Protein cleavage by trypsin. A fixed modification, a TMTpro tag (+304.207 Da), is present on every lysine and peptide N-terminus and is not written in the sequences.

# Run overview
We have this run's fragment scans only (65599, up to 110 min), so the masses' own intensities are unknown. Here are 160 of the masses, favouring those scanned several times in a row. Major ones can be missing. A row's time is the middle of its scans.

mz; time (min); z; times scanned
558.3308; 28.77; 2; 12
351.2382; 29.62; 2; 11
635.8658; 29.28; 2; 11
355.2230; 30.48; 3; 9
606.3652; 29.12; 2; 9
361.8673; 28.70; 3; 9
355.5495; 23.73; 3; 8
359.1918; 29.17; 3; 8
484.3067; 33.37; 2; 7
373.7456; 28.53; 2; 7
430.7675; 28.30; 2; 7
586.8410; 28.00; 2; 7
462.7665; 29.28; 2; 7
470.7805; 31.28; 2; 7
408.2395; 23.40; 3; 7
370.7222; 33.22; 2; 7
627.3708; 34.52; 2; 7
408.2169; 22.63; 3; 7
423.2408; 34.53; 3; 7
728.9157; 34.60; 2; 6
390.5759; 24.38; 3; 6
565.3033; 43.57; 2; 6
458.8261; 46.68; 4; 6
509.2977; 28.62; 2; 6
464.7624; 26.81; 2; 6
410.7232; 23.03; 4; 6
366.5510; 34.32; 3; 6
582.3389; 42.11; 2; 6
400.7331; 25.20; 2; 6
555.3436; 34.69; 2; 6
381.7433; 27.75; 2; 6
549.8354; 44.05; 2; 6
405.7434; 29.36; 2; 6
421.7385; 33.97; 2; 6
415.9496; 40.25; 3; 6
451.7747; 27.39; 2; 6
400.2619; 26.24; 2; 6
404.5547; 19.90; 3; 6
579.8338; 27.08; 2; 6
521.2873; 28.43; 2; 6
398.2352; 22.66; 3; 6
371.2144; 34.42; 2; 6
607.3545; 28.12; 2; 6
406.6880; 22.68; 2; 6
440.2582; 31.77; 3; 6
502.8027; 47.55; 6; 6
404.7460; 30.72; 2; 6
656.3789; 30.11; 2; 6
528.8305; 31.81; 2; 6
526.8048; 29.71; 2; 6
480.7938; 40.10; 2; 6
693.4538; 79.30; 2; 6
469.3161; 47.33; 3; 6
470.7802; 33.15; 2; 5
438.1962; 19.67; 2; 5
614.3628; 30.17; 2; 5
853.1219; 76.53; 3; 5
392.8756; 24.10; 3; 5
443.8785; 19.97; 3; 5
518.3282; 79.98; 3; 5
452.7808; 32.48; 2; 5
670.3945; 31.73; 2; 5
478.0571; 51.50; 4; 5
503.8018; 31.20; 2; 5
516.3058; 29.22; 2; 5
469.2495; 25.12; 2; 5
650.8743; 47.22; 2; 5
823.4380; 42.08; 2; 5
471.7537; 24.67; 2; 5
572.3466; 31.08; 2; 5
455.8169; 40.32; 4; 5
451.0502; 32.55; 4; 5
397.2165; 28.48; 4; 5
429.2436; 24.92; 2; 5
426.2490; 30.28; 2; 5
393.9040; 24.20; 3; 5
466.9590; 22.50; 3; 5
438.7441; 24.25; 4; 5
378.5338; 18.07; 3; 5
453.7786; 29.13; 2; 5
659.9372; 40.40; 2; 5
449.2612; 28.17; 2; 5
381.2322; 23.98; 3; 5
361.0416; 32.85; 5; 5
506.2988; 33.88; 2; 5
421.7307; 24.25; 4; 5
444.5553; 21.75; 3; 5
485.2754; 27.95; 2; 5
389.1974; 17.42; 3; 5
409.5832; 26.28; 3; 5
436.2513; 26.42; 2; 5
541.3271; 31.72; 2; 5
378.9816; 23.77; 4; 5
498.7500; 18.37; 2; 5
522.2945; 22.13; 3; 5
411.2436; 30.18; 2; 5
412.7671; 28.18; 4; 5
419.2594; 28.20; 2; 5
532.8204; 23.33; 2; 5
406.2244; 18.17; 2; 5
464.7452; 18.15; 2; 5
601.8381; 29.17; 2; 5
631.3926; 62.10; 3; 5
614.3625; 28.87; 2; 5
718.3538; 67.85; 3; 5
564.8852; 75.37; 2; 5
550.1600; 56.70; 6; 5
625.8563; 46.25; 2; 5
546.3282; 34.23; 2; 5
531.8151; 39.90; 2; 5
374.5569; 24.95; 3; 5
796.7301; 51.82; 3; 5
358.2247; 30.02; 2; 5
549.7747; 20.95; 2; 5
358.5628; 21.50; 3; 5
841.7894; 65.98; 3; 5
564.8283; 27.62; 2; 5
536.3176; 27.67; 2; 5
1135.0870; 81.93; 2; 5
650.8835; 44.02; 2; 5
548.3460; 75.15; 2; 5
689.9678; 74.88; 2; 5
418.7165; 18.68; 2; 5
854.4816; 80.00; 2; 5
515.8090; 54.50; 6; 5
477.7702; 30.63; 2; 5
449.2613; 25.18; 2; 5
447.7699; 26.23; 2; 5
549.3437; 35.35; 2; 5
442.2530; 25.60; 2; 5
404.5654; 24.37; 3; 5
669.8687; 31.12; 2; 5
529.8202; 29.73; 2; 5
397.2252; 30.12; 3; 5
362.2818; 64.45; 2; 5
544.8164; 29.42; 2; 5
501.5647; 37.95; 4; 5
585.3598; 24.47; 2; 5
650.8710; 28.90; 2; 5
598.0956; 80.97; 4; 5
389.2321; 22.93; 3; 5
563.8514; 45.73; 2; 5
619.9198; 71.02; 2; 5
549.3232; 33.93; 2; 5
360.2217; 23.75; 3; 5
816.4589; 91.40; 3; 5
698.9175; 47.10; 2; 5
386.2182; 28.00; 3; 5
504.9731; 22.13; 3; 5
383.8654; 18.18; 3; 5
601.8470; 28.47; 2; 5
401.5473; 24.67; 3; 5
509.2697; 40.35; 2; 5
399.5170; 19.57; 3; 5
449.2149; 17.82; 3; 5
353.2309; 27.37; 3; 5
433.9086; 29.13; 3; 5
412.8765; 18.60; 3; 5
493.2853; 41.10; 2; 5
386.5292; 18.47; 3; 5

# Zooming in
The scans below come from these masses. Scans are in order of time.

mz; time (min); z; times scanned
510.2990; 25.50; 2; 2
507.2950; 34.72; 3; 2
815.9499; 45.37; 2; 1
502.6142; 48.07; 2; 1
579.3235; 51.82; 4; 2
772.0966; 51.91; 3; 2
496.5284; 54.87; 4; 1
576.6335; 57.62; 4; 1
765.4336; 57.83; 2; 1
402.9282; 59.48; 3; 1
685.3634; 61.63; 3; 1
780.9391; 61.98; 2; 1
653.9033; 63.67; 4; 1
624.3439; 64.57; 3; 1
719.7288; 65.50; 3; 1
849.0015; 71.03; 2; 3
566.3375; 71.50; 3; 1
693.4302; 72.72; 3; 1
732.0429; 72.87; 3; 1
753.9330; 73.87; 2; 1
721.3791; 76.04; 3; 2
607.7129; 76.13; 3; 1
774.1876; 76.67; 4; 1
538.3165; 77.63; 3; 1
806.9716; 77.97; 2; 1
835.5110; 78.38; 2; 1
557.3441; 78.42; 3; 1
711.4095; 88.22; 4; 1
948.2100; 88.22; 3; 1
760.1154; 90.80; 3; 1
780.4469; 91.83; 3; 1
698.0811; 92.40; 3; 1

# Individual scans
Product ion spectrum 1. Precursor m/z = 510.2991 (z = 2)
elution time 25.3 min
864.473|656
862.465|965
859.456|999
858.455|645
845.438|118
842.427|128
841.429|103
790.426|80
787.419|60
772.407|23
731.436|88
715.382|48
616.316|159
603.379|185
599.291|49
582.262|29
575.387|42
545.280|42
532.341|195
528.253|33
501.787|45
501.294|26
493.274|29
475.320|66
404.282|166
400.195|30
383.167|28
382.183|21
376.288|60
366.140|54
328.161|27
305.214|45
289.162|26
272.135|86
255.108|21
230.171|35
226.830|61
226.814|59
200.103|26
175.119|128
Match: VAGAQNR
Certainty: near certain, 99%
Peak annotations: y1 at 175.12 | int. AGA at 200.10 | y2-NH3 at 272.14 | y2 at 289.16 | intact tag at 305.21 | int. AGAQ at 328.16 | a1 at 376.29 | y3-NH3 at 400.20 | b1 at 404.28 | b2 at 475.32 | p-H2O²⁺ at 501.29 | p-NH3²⁺ at 501.79 | y5-NH3 at 528.25 | b3 at 532.34 | y5 at 545.28 | a4 at 575.39 | y6-NH3 at 599.29 | b4 at 603.38 | y6 at 616.32 | b5 at 731.44

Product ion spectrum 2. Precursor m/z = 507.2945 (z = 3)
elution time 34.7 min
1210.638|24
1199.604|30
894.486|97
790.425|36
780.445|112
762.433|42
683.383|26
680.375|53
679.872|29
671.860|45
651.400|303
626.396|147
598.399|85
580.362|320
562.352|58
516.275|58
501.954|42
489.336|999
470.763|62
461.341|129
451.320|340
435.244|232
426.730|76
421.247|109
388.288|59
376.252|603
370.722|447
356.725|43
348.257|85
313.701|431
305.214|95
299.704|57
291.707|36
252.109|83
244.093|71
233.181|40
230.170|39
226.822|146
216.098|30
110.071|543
Match: AIHNEAEK
Certainty: near certain, 99%
Peak annotations: Imm-H at 110.07 | int. NE-CO at 216.10 | int. NE at 244.09 | int. HN at 252.11 | intact tag at 305.21 | b3²⁺ at 313.70 | a1 at 348.26 | b4²⁺ at 370.72 | b1 at 376.25 | b5-NH3²⁺ at 426.73 | b5²⁺ at 435.24 | y1 at 451.32 | a2 at 461.34 | b6²⁺ at 470.76 | b2 at 489.34 | y6²⁺ at 516.28 | y2-H2O at 562.35 | y2 at 580.36 | a3 at 598.40 | b3 at 626.40 | y3 at 651.40 | y4-H2O at 762.43 | y4 at 780.45 | y5 at 894.49

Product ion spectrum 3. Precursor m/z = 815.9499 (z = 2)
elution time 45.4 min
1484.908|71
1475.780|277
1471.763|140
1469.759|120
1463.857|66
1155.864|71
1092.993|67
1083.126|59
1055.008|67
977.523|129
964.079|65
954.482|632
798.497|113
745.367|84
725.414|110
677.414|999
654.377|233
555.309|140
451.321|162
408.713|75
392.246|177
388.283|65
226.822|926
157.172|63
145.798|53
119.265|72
Match: SYVANDPEK
Certainty: near certain, 99%
Peak annotations: b1 at 392.25 | y1 at 451.32 | b2 at 555.31 | b3 at 654.38 | y3 at 677.41 | b4 at 725.41 | b6 at 954.48 | y6 at 977.52

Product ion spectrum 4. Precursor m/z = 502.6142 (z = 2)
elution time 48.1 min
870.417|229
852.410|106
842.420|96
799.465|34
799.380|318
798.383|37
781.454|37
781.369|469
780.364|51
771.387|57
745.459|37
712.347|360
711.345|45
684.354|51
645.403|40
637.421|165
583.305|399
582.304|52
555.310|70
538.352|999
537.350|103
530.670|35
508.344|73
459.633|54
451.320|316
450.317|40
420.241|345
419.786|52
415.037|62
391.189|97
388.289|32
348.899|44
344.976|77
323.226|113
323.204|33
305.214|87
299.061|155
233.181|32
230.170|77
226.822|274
Match: no confident match

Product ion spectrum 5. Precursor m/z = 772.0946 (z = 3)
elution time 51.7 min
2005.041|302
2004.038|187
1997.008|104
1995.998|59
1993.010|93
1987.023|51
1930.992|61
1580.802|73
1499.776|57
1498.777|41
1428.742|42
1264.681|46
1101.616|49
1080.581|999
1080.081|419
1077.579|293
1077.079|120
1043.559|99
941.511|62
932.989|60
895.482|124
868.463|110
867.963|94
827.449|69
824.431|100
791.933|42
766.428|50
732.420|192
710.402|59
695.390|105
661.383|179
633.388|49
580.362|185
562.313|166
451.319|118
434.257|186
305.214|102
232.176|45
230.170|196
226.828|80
Match: EQVAYYKEDEK
Certainty: near certain, 99%
Peak annotations: intact tag at 305.21 | b1 at 434.26 | y1 at 451.32 | b2 at 562.31 | y2 at 580.36 | a3 at 633.39 | b3 at 661.38 | y3 at 695.39 | y6²⁺ at 710.40 | b4 at 732.42 | y7²⁺ at 791.93 | y4 at 824.43 | y8²⁺ at 827.45 | b9²⁺ at 867.96 | b9²⁺ iso1 at 868.46 | b5 at 895.48

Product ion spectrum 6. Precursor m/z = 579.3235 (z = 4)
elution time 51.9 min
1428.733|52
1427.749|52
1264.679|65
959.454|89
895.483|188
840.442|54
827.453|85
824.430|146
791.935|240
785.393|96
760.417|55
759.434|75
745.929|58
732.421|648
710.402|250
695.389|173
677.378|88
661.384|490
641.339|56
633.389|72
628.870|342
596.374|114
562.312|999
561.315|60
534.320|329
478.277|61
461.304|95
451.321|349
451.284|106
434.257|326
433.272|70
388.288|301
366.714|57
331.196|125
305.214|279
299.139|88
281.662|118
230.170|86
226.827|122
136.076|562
The same neutral mass as scan 5, at another charge and at about the same time. Shared peaks include scan 5's b4, b5, y1, y3, y4, y6²⁺, y7²⁺ and y8²⁺.
Match: EQVAYYKEDEK
Certainty: near certain, 99%
Peak annotations: Imm-Y at 136.08 | intact tag at 305.21 | b1 at 434.26 | y1 at 451.32 | a2 at 534.32 | b2 at 562.31 | int. YK at 596.37 | y5²⁺ at 628.87 | a3 at 633.39 | b3 at 661.38 | y3-H2O at 677.38 | y3 at 695.39 | y6²⁺ at 710.40 | b4 at 732.42 | b7²⁺ at 745.93 | int. YYK at 759.43 | y7²⁺ at 791.94 | y4 at 824.43 | y8²⁺ at 827.45 | int. YKED at 840.44 | b5 at 895.48

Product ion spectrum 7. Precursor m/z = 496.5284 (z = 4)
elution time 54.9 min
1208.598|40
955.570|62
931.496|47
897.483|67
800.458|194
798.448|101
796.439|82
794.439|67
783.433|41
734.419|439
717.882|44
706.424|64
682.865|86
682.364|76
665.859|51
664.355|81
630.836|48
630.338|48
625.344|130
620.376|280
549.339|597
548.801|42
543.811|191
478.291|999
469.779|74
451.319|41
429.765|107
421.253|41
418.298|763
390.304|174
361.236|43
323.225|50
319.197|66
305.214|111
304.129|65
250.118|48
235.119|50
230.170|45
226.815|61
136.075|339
Match: IMANYMPHNKR
Certainty: near certain, 99%
Peak annotations: Imm-Y at 136.08 | int. PH at 235.12 | intact tag at 305.21 | y5³⁺ at 319.20 | y3²⁺ at 361.24 | a1 at 390.30 | b1 at 418.30 | y4-NH3²⁺ at 421.25 | y4²⁺ at 429.77 | y5-NH3²⁺ at 469.78 | y5²⁺ at 478.29 | y6²⁺ at 543.81 | b2 at 549.34 | b3 at 620.38 | y7²⁺ at 625.34 | y8²⁺ at 682.36 | y8²⁺ iso1 at 682.87 | a4 at 706.42 | y9²⁺ at 717.88 | b4 at 734.42 | b5 at 897.48 | y5 at 955.57

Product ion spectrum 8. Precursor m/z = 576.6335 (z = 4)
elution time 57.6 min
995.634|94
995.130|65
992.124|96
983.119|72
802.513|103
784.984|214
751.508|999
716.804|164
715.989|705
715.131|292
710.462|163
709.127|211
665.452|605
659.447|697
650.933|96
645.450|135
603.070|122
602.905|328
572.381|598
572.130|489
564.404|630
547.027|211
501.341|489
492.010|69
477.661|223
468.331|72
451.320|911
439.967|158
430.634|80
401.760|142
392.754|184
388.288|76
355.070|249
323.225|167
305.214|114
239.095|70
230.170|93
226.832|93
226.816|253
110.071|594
Match: RKPTIIIAHTLK
Certainty: near certain, 99%
Peak annotations: Imm-H at 110.07 | intact tag at 305.21 | y4-H2O²⁺ at 392.75 | y4²⁺ at 401.76 | b6³⁺ at 439.97 | y1 at 451.32 | b7³⁺ at 477.66 | b8³⁺ at 501.34 | b9³⁺ at 547.03 | y2 at 564.40 | p-H2O⁴⁺ at 572.13 | p-NH3⁴⁺ at 572.38 | b5²⁺ at 602.91 | b6-NH3²⁺ at 650.93 | b6²⁺ at 659.45 | y3 at 665.45 | b7²⁺ at 715.99 | b8²⁺ at 751.51 | y4 at 802.51

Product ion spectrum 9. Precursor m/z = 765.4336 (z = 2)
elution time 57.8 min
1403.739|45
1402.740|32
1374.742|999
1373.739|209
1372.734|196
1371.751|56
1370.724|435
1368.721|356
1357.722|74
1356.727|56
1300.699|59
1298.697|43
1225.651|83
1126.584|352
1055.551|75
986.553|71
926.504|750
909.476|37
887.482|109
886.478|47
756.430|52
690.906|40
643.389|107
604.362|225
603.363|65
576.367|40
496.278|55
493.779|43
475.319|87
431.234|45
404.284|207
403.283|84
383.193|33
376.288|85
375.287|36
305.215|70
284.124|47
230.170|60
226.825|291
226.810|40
Match: VAEPGEVLAAGGR
Certainty: near certain, 99%
Peak annotations: int. EPG at 284.12 | intact tag at 305.22 | a1 at 376.29 | int. PGEV at 383.19 | b1 at 404.28 | y5 at 431.23 | b2 at 475.32 | int. PGEVL at 496.28 | a3 at 576.37 | b3 at 604.36 | y7 at 643.39 | p-H2O²⁺ at 756.43 | b6 at 887.48 | y10-NH3 at 909.48 | y10 at 926.50 | b7 at 986.55 | y11 at 1055.55 | y12 at 1126.58

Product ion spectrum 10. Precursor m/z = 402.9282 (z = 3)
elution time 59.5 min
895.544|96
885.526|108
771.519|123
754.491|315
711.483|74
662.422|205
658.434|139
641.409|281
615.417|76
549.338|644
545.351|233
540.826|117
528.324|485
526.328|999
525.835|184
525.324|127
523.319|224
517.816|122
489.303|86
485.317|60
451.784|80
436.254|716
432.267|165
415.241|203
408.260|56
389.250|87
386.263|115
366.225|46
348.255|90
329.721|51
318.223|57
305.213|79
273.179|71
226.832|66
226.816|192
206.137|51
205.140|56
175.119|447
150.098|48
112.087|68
Match: MLILTRR
Certainty: near certain, 99%
Peak annotations: Imm-R-NH3 at 112.09 | y1 at 175.12 | y4²⁺ at 273.18 | intact tag at 305.21 | y5²⁺ at 329.72 | y6²⁺ at 386.26 | a1 at 408.26 | y3-NH3 at 415.24 | y3 at 432.27 | b1 at 436.25 | y4-NH3 at 528.32 | y4 at 545.35 | b2 at 549.34 | y5-NH3 at 641.41 | y5 at 658.43 | b3 at 662.42 | y6-NH3 at 754.49 | y6 at 771.52

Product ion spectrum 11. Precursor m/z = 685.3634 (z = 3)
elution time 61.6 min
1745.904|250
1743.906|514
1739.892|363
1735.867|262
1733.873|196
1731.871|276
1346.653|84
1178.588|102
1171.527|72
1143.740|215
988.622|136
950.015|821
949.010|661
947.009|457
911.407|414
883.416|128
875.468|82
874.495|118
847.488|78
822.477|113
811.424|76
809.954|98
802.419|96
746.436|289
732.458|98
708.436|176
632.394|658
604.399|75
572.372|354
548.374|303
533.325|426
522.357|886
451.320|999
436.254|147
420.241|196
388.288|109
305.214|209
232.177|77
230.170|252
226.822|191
Match: DLVNQDGGENWAK
Certainty: near certain, 99%
Peak annotations: intact tag at 305.21 | b1 at 420.24 | y1 at 451.32 | y2 at 522.36 | b2 at 533.33 | a3 at 604.40 | b3 at 632.39 | y3 at 708.44 | b4 at 746.44 | y4 at 822.48 | b5 at 874.50 | b10 at 1346.65

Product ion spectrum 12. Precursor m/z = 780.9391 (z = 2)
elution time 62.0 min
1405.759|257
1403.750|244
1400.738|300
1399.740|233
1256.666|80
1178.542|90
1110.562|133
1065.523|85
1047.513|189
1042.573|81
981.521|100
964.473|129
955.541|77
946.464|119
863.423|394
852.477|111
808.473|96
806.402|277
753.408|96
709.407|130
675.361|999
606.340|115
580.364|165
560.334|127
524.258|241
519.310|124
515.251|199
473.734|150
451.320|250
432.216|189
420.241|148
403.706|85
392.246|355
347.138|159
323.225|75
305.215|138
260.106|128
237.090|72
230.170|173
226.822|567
Match: DVSFVEEK
Certainty: near certain, 99%
Peak annotations: intact tag at 305.22 | a1 at 392.25 | b1 at 420.24 | y1 at 451.32 | b2 at 519.31 | y2 at 580.36 | b3 at 606.34 | y3 at 709.41 | b4 at 753.41 | y4 at 808.47 | b5 at 852.48 | y5 at 955.54 | b6 at 981.52 | y6 at 1042.57 | b7 at 1110.56

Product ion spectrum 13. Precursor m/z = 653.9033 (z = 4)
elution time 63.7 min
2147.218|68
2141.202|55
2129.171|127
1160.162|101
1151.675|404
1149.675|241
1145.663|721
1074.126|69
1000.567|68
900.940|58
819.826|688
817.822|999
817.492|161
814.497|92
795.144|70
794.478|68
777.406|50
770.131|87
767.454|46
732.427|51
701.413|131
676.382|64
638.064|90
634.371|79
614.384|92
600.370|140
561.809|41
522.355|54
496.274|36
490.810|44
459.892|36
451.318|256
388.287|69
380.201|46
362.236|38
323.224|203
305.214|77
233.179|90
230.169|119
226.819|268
Match: GWKVTKGELSYK
Certainty: near certain, 99%
Peak annotations: intact tag at 305.21 | b1 at 362.24 | y1 at 451.32 | b3²⁺ at 490.81 | b8³⁺ at 600.37 | y2 at 614.38 | b9³⁺ at 638.06 | y3 at 701.41 | y8²⁺ at 767.45 | y4 at 814.50 | y6 at 1000.57

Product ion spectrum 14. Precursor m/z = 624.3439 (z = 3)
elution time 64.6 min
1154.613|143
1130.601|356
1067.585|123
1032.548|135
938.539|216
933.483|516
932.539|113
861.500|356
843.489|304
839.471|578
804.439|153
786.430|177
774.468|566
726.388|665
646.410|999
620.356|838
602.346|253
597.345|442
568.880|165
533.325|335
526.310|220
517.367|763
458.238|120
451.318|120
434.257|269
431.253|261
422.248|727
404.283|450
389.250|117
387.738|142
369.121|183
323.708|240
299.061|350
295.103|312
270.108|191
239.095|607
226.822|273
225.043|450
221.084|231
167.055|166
Match: EVSPSEVLEAHITR
Certainty: near certain, 99%
Peak annotations: y3 at 389.25 | b1 at 434.26 | y4 at 526.31 | b2 at 533.33 | y5 at 597.35 | b3-H2O at 602.35 | b3 at 620.36 | y6 at 726.39 | b5-H2O at 786.43 | b5 at 804.44 | y7 at 839.47 | b6 at 933.48 | y8 at 938.54 | b7 at 1032.55 | y9 at 1067.59 | y10 at 1154.61

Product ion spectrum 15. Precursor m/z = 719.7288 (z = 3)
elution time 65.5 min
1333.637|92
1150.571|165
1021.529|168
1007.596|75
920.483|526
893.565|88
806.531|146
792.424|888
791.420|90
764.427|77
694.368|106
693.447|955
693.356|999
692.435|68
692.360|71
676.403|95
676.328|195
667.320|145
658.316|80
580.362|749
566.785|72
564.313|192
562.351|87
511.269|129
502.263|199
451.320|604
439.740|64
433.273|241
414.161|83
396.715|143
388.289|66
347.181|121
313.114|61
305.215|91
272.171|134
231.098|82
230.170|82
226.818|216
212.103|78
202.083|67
Match: QMEVQTENSILEK
Certainty: near certain, 99%
Peak annotations: int. NS at 202.08 | int. TE at 231.10 | intact tag at 305.22 | b1 at 433.27 | y1 at 451.32 | y2-H2O at 562.35 | b2 at 564.31 | y2 at 580.36 | b3-NH3 at 676.33 | b3 at 693.36 | y3 at 693.45 | a4 at 764.43 | b4 at 792.42 | y4 at 806.53 | y5 at 893.57 | b5 at 920.48 | b6 at 1021.53 | b7 at 1150.57 | b9-H2O at 1333.64

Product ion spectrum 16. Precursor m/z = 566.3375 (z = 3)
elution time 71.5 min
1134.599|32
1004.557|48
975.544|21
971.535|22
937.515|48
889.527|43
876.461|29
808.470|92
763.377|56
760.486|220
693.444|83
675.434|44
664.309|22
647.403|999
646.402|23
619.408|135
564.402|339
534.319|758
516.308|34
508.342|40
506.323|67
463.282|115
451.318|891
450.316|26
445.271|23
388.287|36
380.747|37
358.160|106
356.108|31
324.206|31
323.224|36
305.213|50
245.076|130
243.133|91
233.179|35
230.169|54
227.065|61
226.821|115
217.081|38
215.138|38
Match: GTAILEDELK
Certainty: near certain, 99%
Peak annotations: int. LE-CO at 215.14 | int. ED-CO at 217.08 | int. ED-H2O at 227.07 | int. LE at 243.13 | int. ED at 245.08 | intact tag at 305.21 | int. LED at 358.16 | b2-H2O at 445.27 | y1 at 451.32 | b2 at 463.28 | a3 at 506.32 | b3-H2O at 516.31 | b3 at 534.32 | y2 at 564.40 | a4 at 619.41 | b4 at 647.40 | y3-H2O at 675.43 | y3 at 693.44 | b5 at 760.49 | y4 at 808.47 | b6 at 889.53 | y5 at 937.52 | b7 at 1004.56

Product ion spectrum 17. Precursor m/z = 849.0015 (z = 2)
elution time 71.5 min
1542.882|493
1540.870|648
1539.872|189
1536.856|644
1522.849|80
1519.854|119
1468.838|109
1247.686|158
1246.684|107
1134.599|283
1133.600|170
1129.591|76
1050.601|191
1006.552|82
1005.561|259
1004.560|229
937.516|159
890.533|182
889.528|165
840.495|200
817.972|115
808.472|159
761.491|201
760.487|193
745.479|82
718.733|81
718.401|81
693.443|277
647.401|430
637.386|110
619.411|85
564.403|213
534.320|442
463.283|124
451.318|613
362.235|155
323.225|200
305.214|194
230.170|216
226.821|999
The same neutral mass as scan 16, at another charge and at about the same time. Shared peaks include scan 16's b5, b6, b7, y1, y2, y3, y4 and y5.
Match: GTAILEDELK
Certainty: near certain, 99%
Peak annotations: intact tag at 305.21 | b1 at 362.24 | y1 at 451.32 | b2 at 463.28 | b3 at 534.32 | y2 at 564.40 | a4 at 619.41 | b4 at 647.40 | y3 at 693.44 | b5 at 760.49 | y4 at 808.47 | p-NH3²⁺ at 840.50 | b6 at 889.53 | b6 iso1 at 890.53 | y5 at 937.52 | b7 at 1004.56 | b7 iso1 at 1005.56 | y6 at 1050.60 | b8 at 1133.60 | b9 at 1246.68 | b9 iso1 at 1247.69

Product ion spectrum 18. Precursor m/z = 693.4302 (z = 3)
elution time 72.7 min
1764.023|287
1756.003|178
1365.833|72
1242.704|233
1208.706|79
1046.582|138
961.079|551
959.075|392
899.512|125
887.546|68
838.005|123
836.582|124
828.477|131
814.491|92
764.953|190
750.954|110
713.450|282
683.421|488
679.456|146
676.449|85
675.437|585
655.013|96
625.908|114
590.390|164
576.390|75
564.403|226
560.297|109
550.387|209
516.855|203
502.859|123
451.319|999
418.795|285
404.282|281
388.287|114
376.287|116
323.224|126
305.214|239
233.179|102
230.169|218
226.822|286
Match: VKPVFADYVK
Certainty: near certain, 99%
Peak annotations: intact tag at 305.21 | a1 at 376.29 | b1 at 404.28 | b2²⁺ at 418.80 | y1 at 451.32 | b4²⁺ at 516.86 | y2 at 550.39 | b5²⁺ at 590.39 | b6²⁺ at 625.91 | b7²⁺ at 683.42 | y3 at 713.45 | b8²⁺ at 764.95 | b9²⁺ at 814.49 | y4 at 828.48 | b2 at 836.58 | y9²⁺ at 838.01 | y5 at 899.51 | y6 at 1046.58 | y8 at 1242.70 | b7 at 1365.83

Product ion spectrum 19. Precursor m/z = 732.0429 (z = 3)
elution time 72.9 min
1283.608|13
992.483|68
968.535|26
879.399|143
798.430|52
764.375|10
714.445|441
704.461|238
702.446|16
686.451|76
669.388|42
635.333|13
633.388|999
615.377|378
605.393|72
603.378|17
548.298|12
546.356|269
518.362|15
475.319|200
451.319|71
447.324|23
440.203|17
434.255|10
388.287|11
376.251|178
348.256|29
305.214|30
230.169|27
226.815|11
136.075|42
Match: ENSEDIYAGIEW[+31.9898]K
Certainty: toss-up, 40%
Alternatives: something else (toss-up, 60%)
Peak annotations: Imm-Y at 136.08 | intact tag at 305.21 | b1 at 434.26 | y1 at 451.32 | b2 at 548.30 | b3 at 635.33 | y2 at 669.39 | b4 at 764.38 | y3 at 798.43 | b5 at 879.40 | y5 at 968.54 | b6 at 992.48 | b9 at 1283.61

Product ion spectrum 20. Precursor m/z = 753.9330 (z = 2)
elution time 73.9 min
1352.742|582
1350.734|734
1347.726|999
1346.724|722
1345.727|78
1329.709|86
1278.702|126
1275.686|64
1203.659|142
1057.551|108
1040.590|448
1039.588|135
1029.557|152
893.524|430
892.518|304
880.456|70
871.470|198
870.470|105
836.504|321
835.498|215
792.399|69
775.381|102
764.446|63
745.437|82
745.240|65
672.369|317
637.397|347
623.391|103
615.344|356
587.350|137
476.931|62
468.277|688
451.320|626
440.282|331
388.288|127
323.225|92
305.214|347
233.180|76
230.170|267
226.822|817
Match: YFGPTWK
Certainty: near certain, 98%
Peak annotations: intact tag at 305.21 | a1 at 440.28 | y1 at 451.32 | b1 at 468.28 | a2 at 587.35 | b2 at 615.34 | y2 at 637.40 | b3 at 672.37 | y4 at 835.50 | b5 at 870.47 | y5 at 892.52 | y6 at 1039.59

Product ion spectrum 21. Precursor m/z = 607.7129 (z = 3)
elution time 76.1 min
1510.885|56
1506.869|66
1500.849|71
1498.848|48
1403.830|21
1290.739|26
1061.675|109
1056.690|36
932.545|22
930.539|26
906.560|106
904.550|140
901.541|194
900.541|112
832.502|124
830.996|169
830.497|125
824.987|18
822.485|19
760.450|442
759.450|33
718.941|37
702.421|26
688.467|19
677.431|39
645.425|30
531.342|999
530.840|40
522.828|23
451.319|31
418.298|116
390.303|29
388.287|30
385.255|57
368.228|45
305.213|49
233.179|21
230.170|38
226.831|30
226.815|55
Match: LINDPFKPLR
Certainty: near certain, 99%
Peak annotations: intact tag at 305.21 | y3-NH3 at 368.23 | y3 at 385.26 | a1 at 390.30 | b1 at 418.30 | y6-NH3²⁺ at 522.83 | y6²⁺ at 531.34 | b3 at 645.43 | int. PFK at 677.43 | y9²⁺ at 702.42 | b7²⁺ at 718.94 | b4 at 760.45 | y6 at 1061.68 | y8 at 1290.74 | y9 at 1403.83

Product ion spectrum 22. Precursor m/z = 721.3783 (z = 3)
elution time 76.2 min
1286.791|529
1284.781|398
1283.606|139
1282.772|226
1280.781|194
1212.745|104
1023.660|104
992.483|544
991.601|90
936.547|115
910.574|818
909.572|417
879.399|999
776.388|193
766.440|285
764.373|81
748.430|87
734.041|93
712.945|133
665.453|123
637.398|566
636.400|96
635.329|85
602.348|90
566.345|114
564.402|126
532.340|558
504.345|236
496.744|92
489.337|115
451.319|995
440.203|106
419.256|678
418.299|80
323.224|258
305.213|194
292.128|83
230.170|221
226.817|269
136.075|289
Match: ENSEDIYAGIEWK
Certainty: near certain, 98%
Peak annotations: Imm-Y at 136.08 | int. YAG at 292.13 | intact tag at 305.21 | y1 at 451.32 | b3 at 635.33 | y2 at 637.40 | y3-H2O at 748.43 | b4 at 764.37 | y3 at 766.44 | b5 at 879.40 | y5 at 936.55 | b6 at 992.48 | b9 at 1283.61

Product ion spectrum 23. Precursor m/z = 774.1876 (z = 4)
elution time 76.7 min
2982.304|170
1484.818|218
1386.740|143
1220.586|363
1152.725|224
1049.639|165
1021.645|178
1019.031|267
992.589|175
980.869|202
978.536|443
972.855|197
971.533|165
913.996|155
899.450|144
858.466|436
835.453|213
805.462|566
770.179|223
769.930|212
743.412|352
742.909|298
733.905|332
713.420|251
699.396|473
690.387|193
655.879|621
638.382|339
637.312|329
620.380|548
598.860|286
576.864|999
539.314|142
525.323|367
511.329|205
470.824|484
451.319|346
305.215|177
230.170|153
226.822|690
Match: RITFAGVFNSSPSWSPDGKK
Certainty: near certain, 99%
Peak annotations: intact tag at 305.22 | y1 at 451.32 | y3²⁺ at 470.82 | b7²⁺ at 525.32 | y5²⁺ at 576.86 | b8²⁺ at 598.86 | y6²⁺ at 620.38 | b9²⁺ at 655.88 | b10-H2O²⁺ at 690.39 | b10²⁺ at 699.40 | y7²⁺ at 713.42 | b11-H2O²⁺ at 733.91 | b11²⁺ at 742.91 | b11²⁺ iso1 at 743.41 | p-NH3⁴⁺ at 769.93 | p-NH3⁴⁺ iso1 at 770.18 | y9²⁺ at 805.46 | a7 at 1021.65 | b7 at 1049.64 | y5 at 1152.73 | b11 at 1484.82

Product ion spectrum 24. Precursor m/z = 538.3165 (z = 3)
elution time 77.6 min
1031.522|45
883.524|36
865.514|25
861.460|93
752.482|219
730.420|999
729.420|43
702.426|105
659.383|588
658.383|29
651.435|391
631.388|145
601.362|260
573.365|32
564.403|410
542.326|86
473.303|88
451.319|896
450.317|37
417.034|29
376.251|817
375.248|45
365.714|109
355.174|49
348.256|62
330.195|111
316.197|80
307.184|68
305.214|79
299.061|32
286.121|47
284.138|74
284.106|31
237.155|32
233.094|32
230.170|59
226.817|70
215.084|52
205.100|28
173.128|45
Match: APWAMTSLK
Certainty: near certain, 99%
Peak annotations: int. MT-CO at 205.10 | int. MT-H2O at 215.08 | int. MT at 233.09 | int. PW at 284.14 | intact tag at 305.21 | a1 at 348.26 | int. PWA at 355.17 | b1 at 376.25 | y1 at 451.32 | b2 at 473.30 | y2 at 564.40 | a3 at 631.39 | y3 at 651.44 | b3 at 659.38 | a4 at 702.43 | b4 at 730.42 | y4 at 752.48 | b5 at 861.46 | y5-H2O at 865.51 | y5 at 883.52 | b7-H2O at 1031.52

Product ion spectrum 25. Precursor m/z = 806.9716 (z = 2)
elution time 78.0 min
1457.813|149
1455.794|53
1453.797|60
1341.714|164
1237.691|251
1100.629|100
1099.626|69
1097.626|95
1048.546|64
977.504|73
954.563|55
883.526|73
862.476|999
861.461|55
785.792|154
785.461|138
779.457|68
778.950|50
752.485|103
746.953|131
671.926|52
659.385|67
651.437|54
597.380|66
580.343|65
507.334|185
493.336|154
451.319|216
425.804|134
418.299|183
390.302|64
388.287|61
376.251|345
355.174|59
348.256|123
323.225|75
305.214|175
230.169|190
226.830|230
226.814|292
The same neutral mass as scan 24, at another charge and at about the same time. Shared peaks include that scan's b1, b3, b5, y1, y3, y4 and y5.
Match: APWAMTSLK
Certainty: near certain, 99%
Peak annotations: intact tag at 305.21 | a1 at 348.26 | int. PWA at 355.17 | b1 at 376.25 | y1 at 451.32 | y3 at 651.44 | b3 at 659.39 | y4 at 752.49 | b5 at 861.46 | y5 at 883.53 | y6 at 954.56 | y8 at 1237.69

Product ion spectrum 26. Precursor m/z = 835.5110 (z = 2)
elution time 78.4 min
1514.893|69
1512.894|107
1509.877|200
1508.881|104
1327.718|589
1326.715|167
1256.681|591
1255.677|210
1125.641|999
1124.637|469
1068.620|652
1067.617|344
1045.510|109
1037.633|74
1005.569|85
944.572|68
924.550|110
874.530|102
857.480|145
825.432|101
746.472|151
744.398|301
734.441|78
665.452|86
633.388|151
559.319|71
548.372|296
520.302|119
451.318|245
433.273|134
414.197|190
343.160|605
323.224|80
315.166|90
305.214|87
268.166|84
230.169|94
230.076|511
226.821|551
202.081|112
Match: QSLIQMTLK
Certainty: very likely, 90%
Peak annotations: intact tag at 305.21 | b1 at 433.27 | y1 at 451.32 | b2 at 520.30 | b3 at 633.39 | y3 at 665.45 | b4 at 746.47 | b5 at 874.53 | y5 at 924.55 | b6 at 1005.57 | y6 at 1037.63

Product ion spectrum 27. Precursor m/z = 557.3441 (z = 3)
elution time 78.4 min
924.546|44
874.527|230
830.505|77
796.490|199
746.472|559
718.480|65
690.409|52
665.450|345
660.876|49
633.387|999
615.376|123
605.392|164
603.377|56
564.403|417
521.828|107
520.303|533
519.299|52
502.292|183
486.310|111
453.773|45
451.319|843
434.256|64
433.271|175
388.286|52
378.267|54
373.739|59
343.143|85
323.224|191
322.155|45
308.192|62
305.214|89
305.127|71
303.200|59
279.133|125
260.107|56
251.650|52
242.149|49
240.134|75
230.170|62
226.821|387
Same neutral mass as scan 26, at another charge and at about the same time. The peaks in common include scan 26's b1, b2, b3, b4, b5, y1, y3 and y5.
Match: QSLIQMTLK
Certainty: near certain, 99%
Peak annotations: int. IQ at 242.15 | int. QM at 260.11 | intact tag at 305.21 | b1 at 433.27 | y1 at 451.32 | y5-H2O²⁺ at 453.77 | b2-H2O at 502.29 | b2 at 520.30 | y2 at 564.40 | a3 at 605.39 | b3-H2O at 615.38 | b3 at 633.39 | y3 at 665.45 | a4 at 718.48 | b4 at 746.47 | y4 at 796.49 | b5 at 874.53 | y5 at 924.55

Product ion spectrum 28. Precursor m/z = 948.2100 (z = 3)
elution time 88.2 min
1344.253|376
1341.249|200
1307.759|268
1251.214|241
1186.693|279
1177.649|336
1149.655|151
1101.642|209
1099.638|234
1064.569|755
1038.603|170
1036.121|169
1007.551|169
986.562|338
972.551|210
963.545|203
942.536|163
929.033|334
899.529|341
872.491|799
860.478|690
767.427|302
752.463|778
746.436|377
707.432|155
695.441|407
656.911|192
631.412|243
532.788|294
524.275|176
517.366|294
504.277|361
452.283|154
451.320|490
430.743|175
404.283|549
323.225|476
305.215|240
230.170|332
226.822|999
Match: FSIDKLTNTDLSFGPFK
Certainty: near certain, 99%
Peak annotations: intact tag at 305.22 | y1 at 451.32 | b1 at 452.28 | b6²⁺ at 656.91 | y3 at 695.44 | b7²⁺ at 707.43 | y4 at 752.46 | b4 at 767.43 | b10²⁺ at 872.49 | y5 at 899.53 | b11²⁺ at 929.03 | p-NH3³⁺ at 942.54 | b12-H2O²⁺ at 963.55 | b12²⁺ at 972.55 | y6 at 986.56 | y13²⁺ at 1038.60 | y7 at 1099.64

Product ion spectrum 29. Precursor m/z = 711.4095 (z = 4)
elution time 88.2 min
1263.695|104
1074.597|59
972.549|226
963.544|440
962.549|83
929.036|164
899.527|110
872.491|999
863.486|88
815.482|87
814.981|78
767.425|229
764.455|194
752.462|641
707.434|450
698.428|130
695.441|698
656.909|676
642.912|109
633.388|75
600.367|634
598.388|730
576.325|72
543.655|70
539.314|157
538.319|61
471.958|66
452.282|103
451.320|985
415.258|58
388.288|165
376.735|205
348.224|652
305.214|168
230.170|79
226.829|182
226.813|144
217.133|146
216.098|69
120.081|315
The same neutral mass as scan 28, in a different charge state and at about the same time. The peaks in common include that scan's b7²⁺, b10²⁺, b11²⁺, b12²⁺, y1, y3, y4 and y5.
Match: FSIDKLTNTDLSFGPFK
Certainty: near certain, 99%
Peak annotations: Imm-F at 120.08 | int. TN at 216.10 | intact tag at 305.21 | y3²⁺ at 348.22 | y4²⁺ at 376.74 | y1 at 451.32 | b1 at 452.28 | b2 at 539.31 | y2 at 598.39 | b5²⁺ at 600.37 | b6²⁺ at 656.91 | y3 at 695.44 | b7-H2O²⁺ at 698.43 | b7²⁺ at 707.43 | y4 at 752.46 | b8²⁺ at 764.46 | b4 at 767.43 | b9²⁺ at 814.98 | b9²⁺ iso1 at 815.48 | b10-H2O²⁺ at 863.49 | b10²⁺ at 872.49 | y5 at 899.53 | b11²⁺ at 929.04 | b12-H2O²⁺ at 963.54 | b12²⁺ at 972.55 | b14²⁺ at 1074.60

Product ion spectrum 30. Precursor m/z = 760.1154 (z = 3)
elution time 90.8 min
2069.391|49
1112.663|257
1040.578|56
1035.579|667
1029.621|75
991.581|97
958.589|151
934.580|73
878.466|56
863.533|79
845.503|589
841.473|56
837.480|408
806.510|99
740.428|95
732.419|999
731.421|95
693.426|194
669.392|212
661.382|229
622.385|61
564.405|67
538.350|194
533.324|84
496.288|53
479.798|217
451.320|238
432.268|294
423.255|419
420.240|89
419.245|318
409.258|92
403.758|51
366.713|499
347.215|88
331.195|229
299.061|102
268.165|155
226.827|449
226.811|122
Match: DIQAILATIPTPAMSK
Certainty: near certain, 99%
Peak annotations: y5²⁺ at 419.25 | b1 at 420.24 | y1 at 451.32 | b2 at 533.32 | y2 at 538.35 | b3 at 661.38 | y3 at 669.39 | b4 at 732.42 | y4 at 740.43 | y5 at 837.48 | b5 at 845.50 | b6 at 958.59 | b7 at 1029.62 | y7 at 1035.58 | b8-H2O at 1112.66

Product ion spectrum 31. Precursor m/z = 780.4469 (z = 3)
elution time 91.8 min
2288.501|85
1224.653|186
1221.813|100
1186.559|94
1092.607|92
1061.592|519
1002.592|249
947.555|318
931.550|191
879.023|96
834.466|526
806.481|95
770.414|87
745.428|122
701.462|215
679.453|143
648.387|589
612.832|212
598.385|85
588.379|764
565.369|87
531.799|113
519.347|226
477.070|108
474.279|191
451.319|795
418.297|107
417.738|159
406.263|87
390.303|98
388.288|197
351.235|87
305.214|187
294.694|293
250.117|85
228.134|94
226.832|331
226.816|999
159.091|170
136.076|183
Match: TIEWLNYIATELHK
Certainty: very likely, 95%
Peak annotations: Imm-Y at 136.08 | Imm-W at 159.09 | int. LN at 228.13 | y2²⁺ at 294.69 | intact tag at 305.21 | y3²⁺ at 351.24 | b1 at 406.26 | y1 at 451.32 | b2 at 519.35 | y2 at 588.38 | b3 at 648.39 | y3 at 701.46 | b4 at 834.47 | y5 at 931.55 | b5 at 947.56 | y6 at 1002.59 | b6 at 1061.59 | b7 at 1224.65

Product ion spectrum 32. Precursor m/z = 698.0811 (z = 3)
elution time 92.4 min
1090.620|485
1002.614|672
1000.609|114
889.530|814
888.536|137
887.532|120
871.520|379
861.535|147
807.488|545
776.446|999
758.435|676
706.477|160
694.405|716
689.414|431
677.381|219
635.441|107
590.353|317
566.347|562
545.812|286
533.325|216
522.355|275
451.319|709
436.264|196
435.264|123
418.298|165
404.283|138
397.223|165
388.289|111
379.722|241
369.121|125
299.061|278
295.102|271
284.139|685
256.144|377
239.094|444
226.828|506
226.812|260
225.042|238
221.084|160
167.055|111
Match: LDGVSLLPWLQDK
Certainty: near certain, 99%
Peak annotations: int. PW-CO at 256.14 | int. PW at 284.14 | int. LPW at 397.22 | b1 at 418.30 | y1 at 451.32 | b2 at 533.33 | y6²⁺ at 545.81 | y2 at 566.35 | y3-NH3 at 677.38 | b4 at 689.41 | y3 at 694.41 | b5-H2O at 758.44 | b5 at 776.45 | y4 at 807.49 | a6 at 861.54 | b6-H2O at 871.52 | b6 at 889.53 | b7 at 1002.61 | y6 at 1090.62

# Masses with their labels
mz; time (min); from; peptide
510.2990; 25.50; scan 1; VAGAQNR
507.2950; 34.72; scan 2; AIHNEAEK
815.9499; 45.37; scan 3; SYVANDPEK
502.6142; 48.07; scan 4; unknown
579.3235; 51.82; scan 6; EQVAYYKEDEK
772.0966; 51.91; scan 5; EQVAYYKEDEK
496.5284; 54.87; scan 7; IMANYMPHNKR
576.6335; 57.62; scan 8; RKPTIIIAHTLK
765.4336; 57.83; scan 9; VAEPGEVLAAGGR
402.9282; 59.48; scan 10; MLILTRR
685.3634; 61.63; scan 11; DLVNQDGGENWAK
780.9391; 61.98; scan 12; DVSFVEEK
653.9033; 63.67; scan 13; GWKVTKGELSYK
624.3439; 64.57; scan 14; EVSPSEVLEAHITR
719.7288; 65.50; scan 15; QMEVQTENSILEK
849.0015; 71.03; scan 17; GTAILEDELK
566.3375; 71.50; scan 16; GTAILEDELK
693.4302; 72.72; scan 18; VKPVFADYVK
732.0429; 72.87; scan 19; ENSEDIYAGIEW[+31.9898]K (only a guess)
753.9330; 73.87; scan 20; YFGPTWK
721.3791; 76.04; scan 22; ENSEDIYAGIEWK
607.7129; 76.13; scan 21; LINDPFKPLR
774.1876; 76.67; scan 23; RITFAGVFNSSPSWSPDGKK
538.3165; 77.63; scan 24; APWAMTSLK
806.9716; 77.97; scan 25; APWAMTSLK
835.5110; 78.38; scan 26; QSLIQMTLK
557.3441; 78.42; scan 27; QSLIQMTLK
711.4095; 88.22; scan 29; FSIDKLTNTDLSFGPFK
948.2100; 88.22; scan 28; FSIDKLTNTDLSFGPFK
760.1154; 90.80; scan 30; DIQAILATIPTPAMSK
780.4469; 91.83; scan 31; TIEWLNYIATELHK
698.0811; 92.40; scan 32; LDGVSLLPWLQDK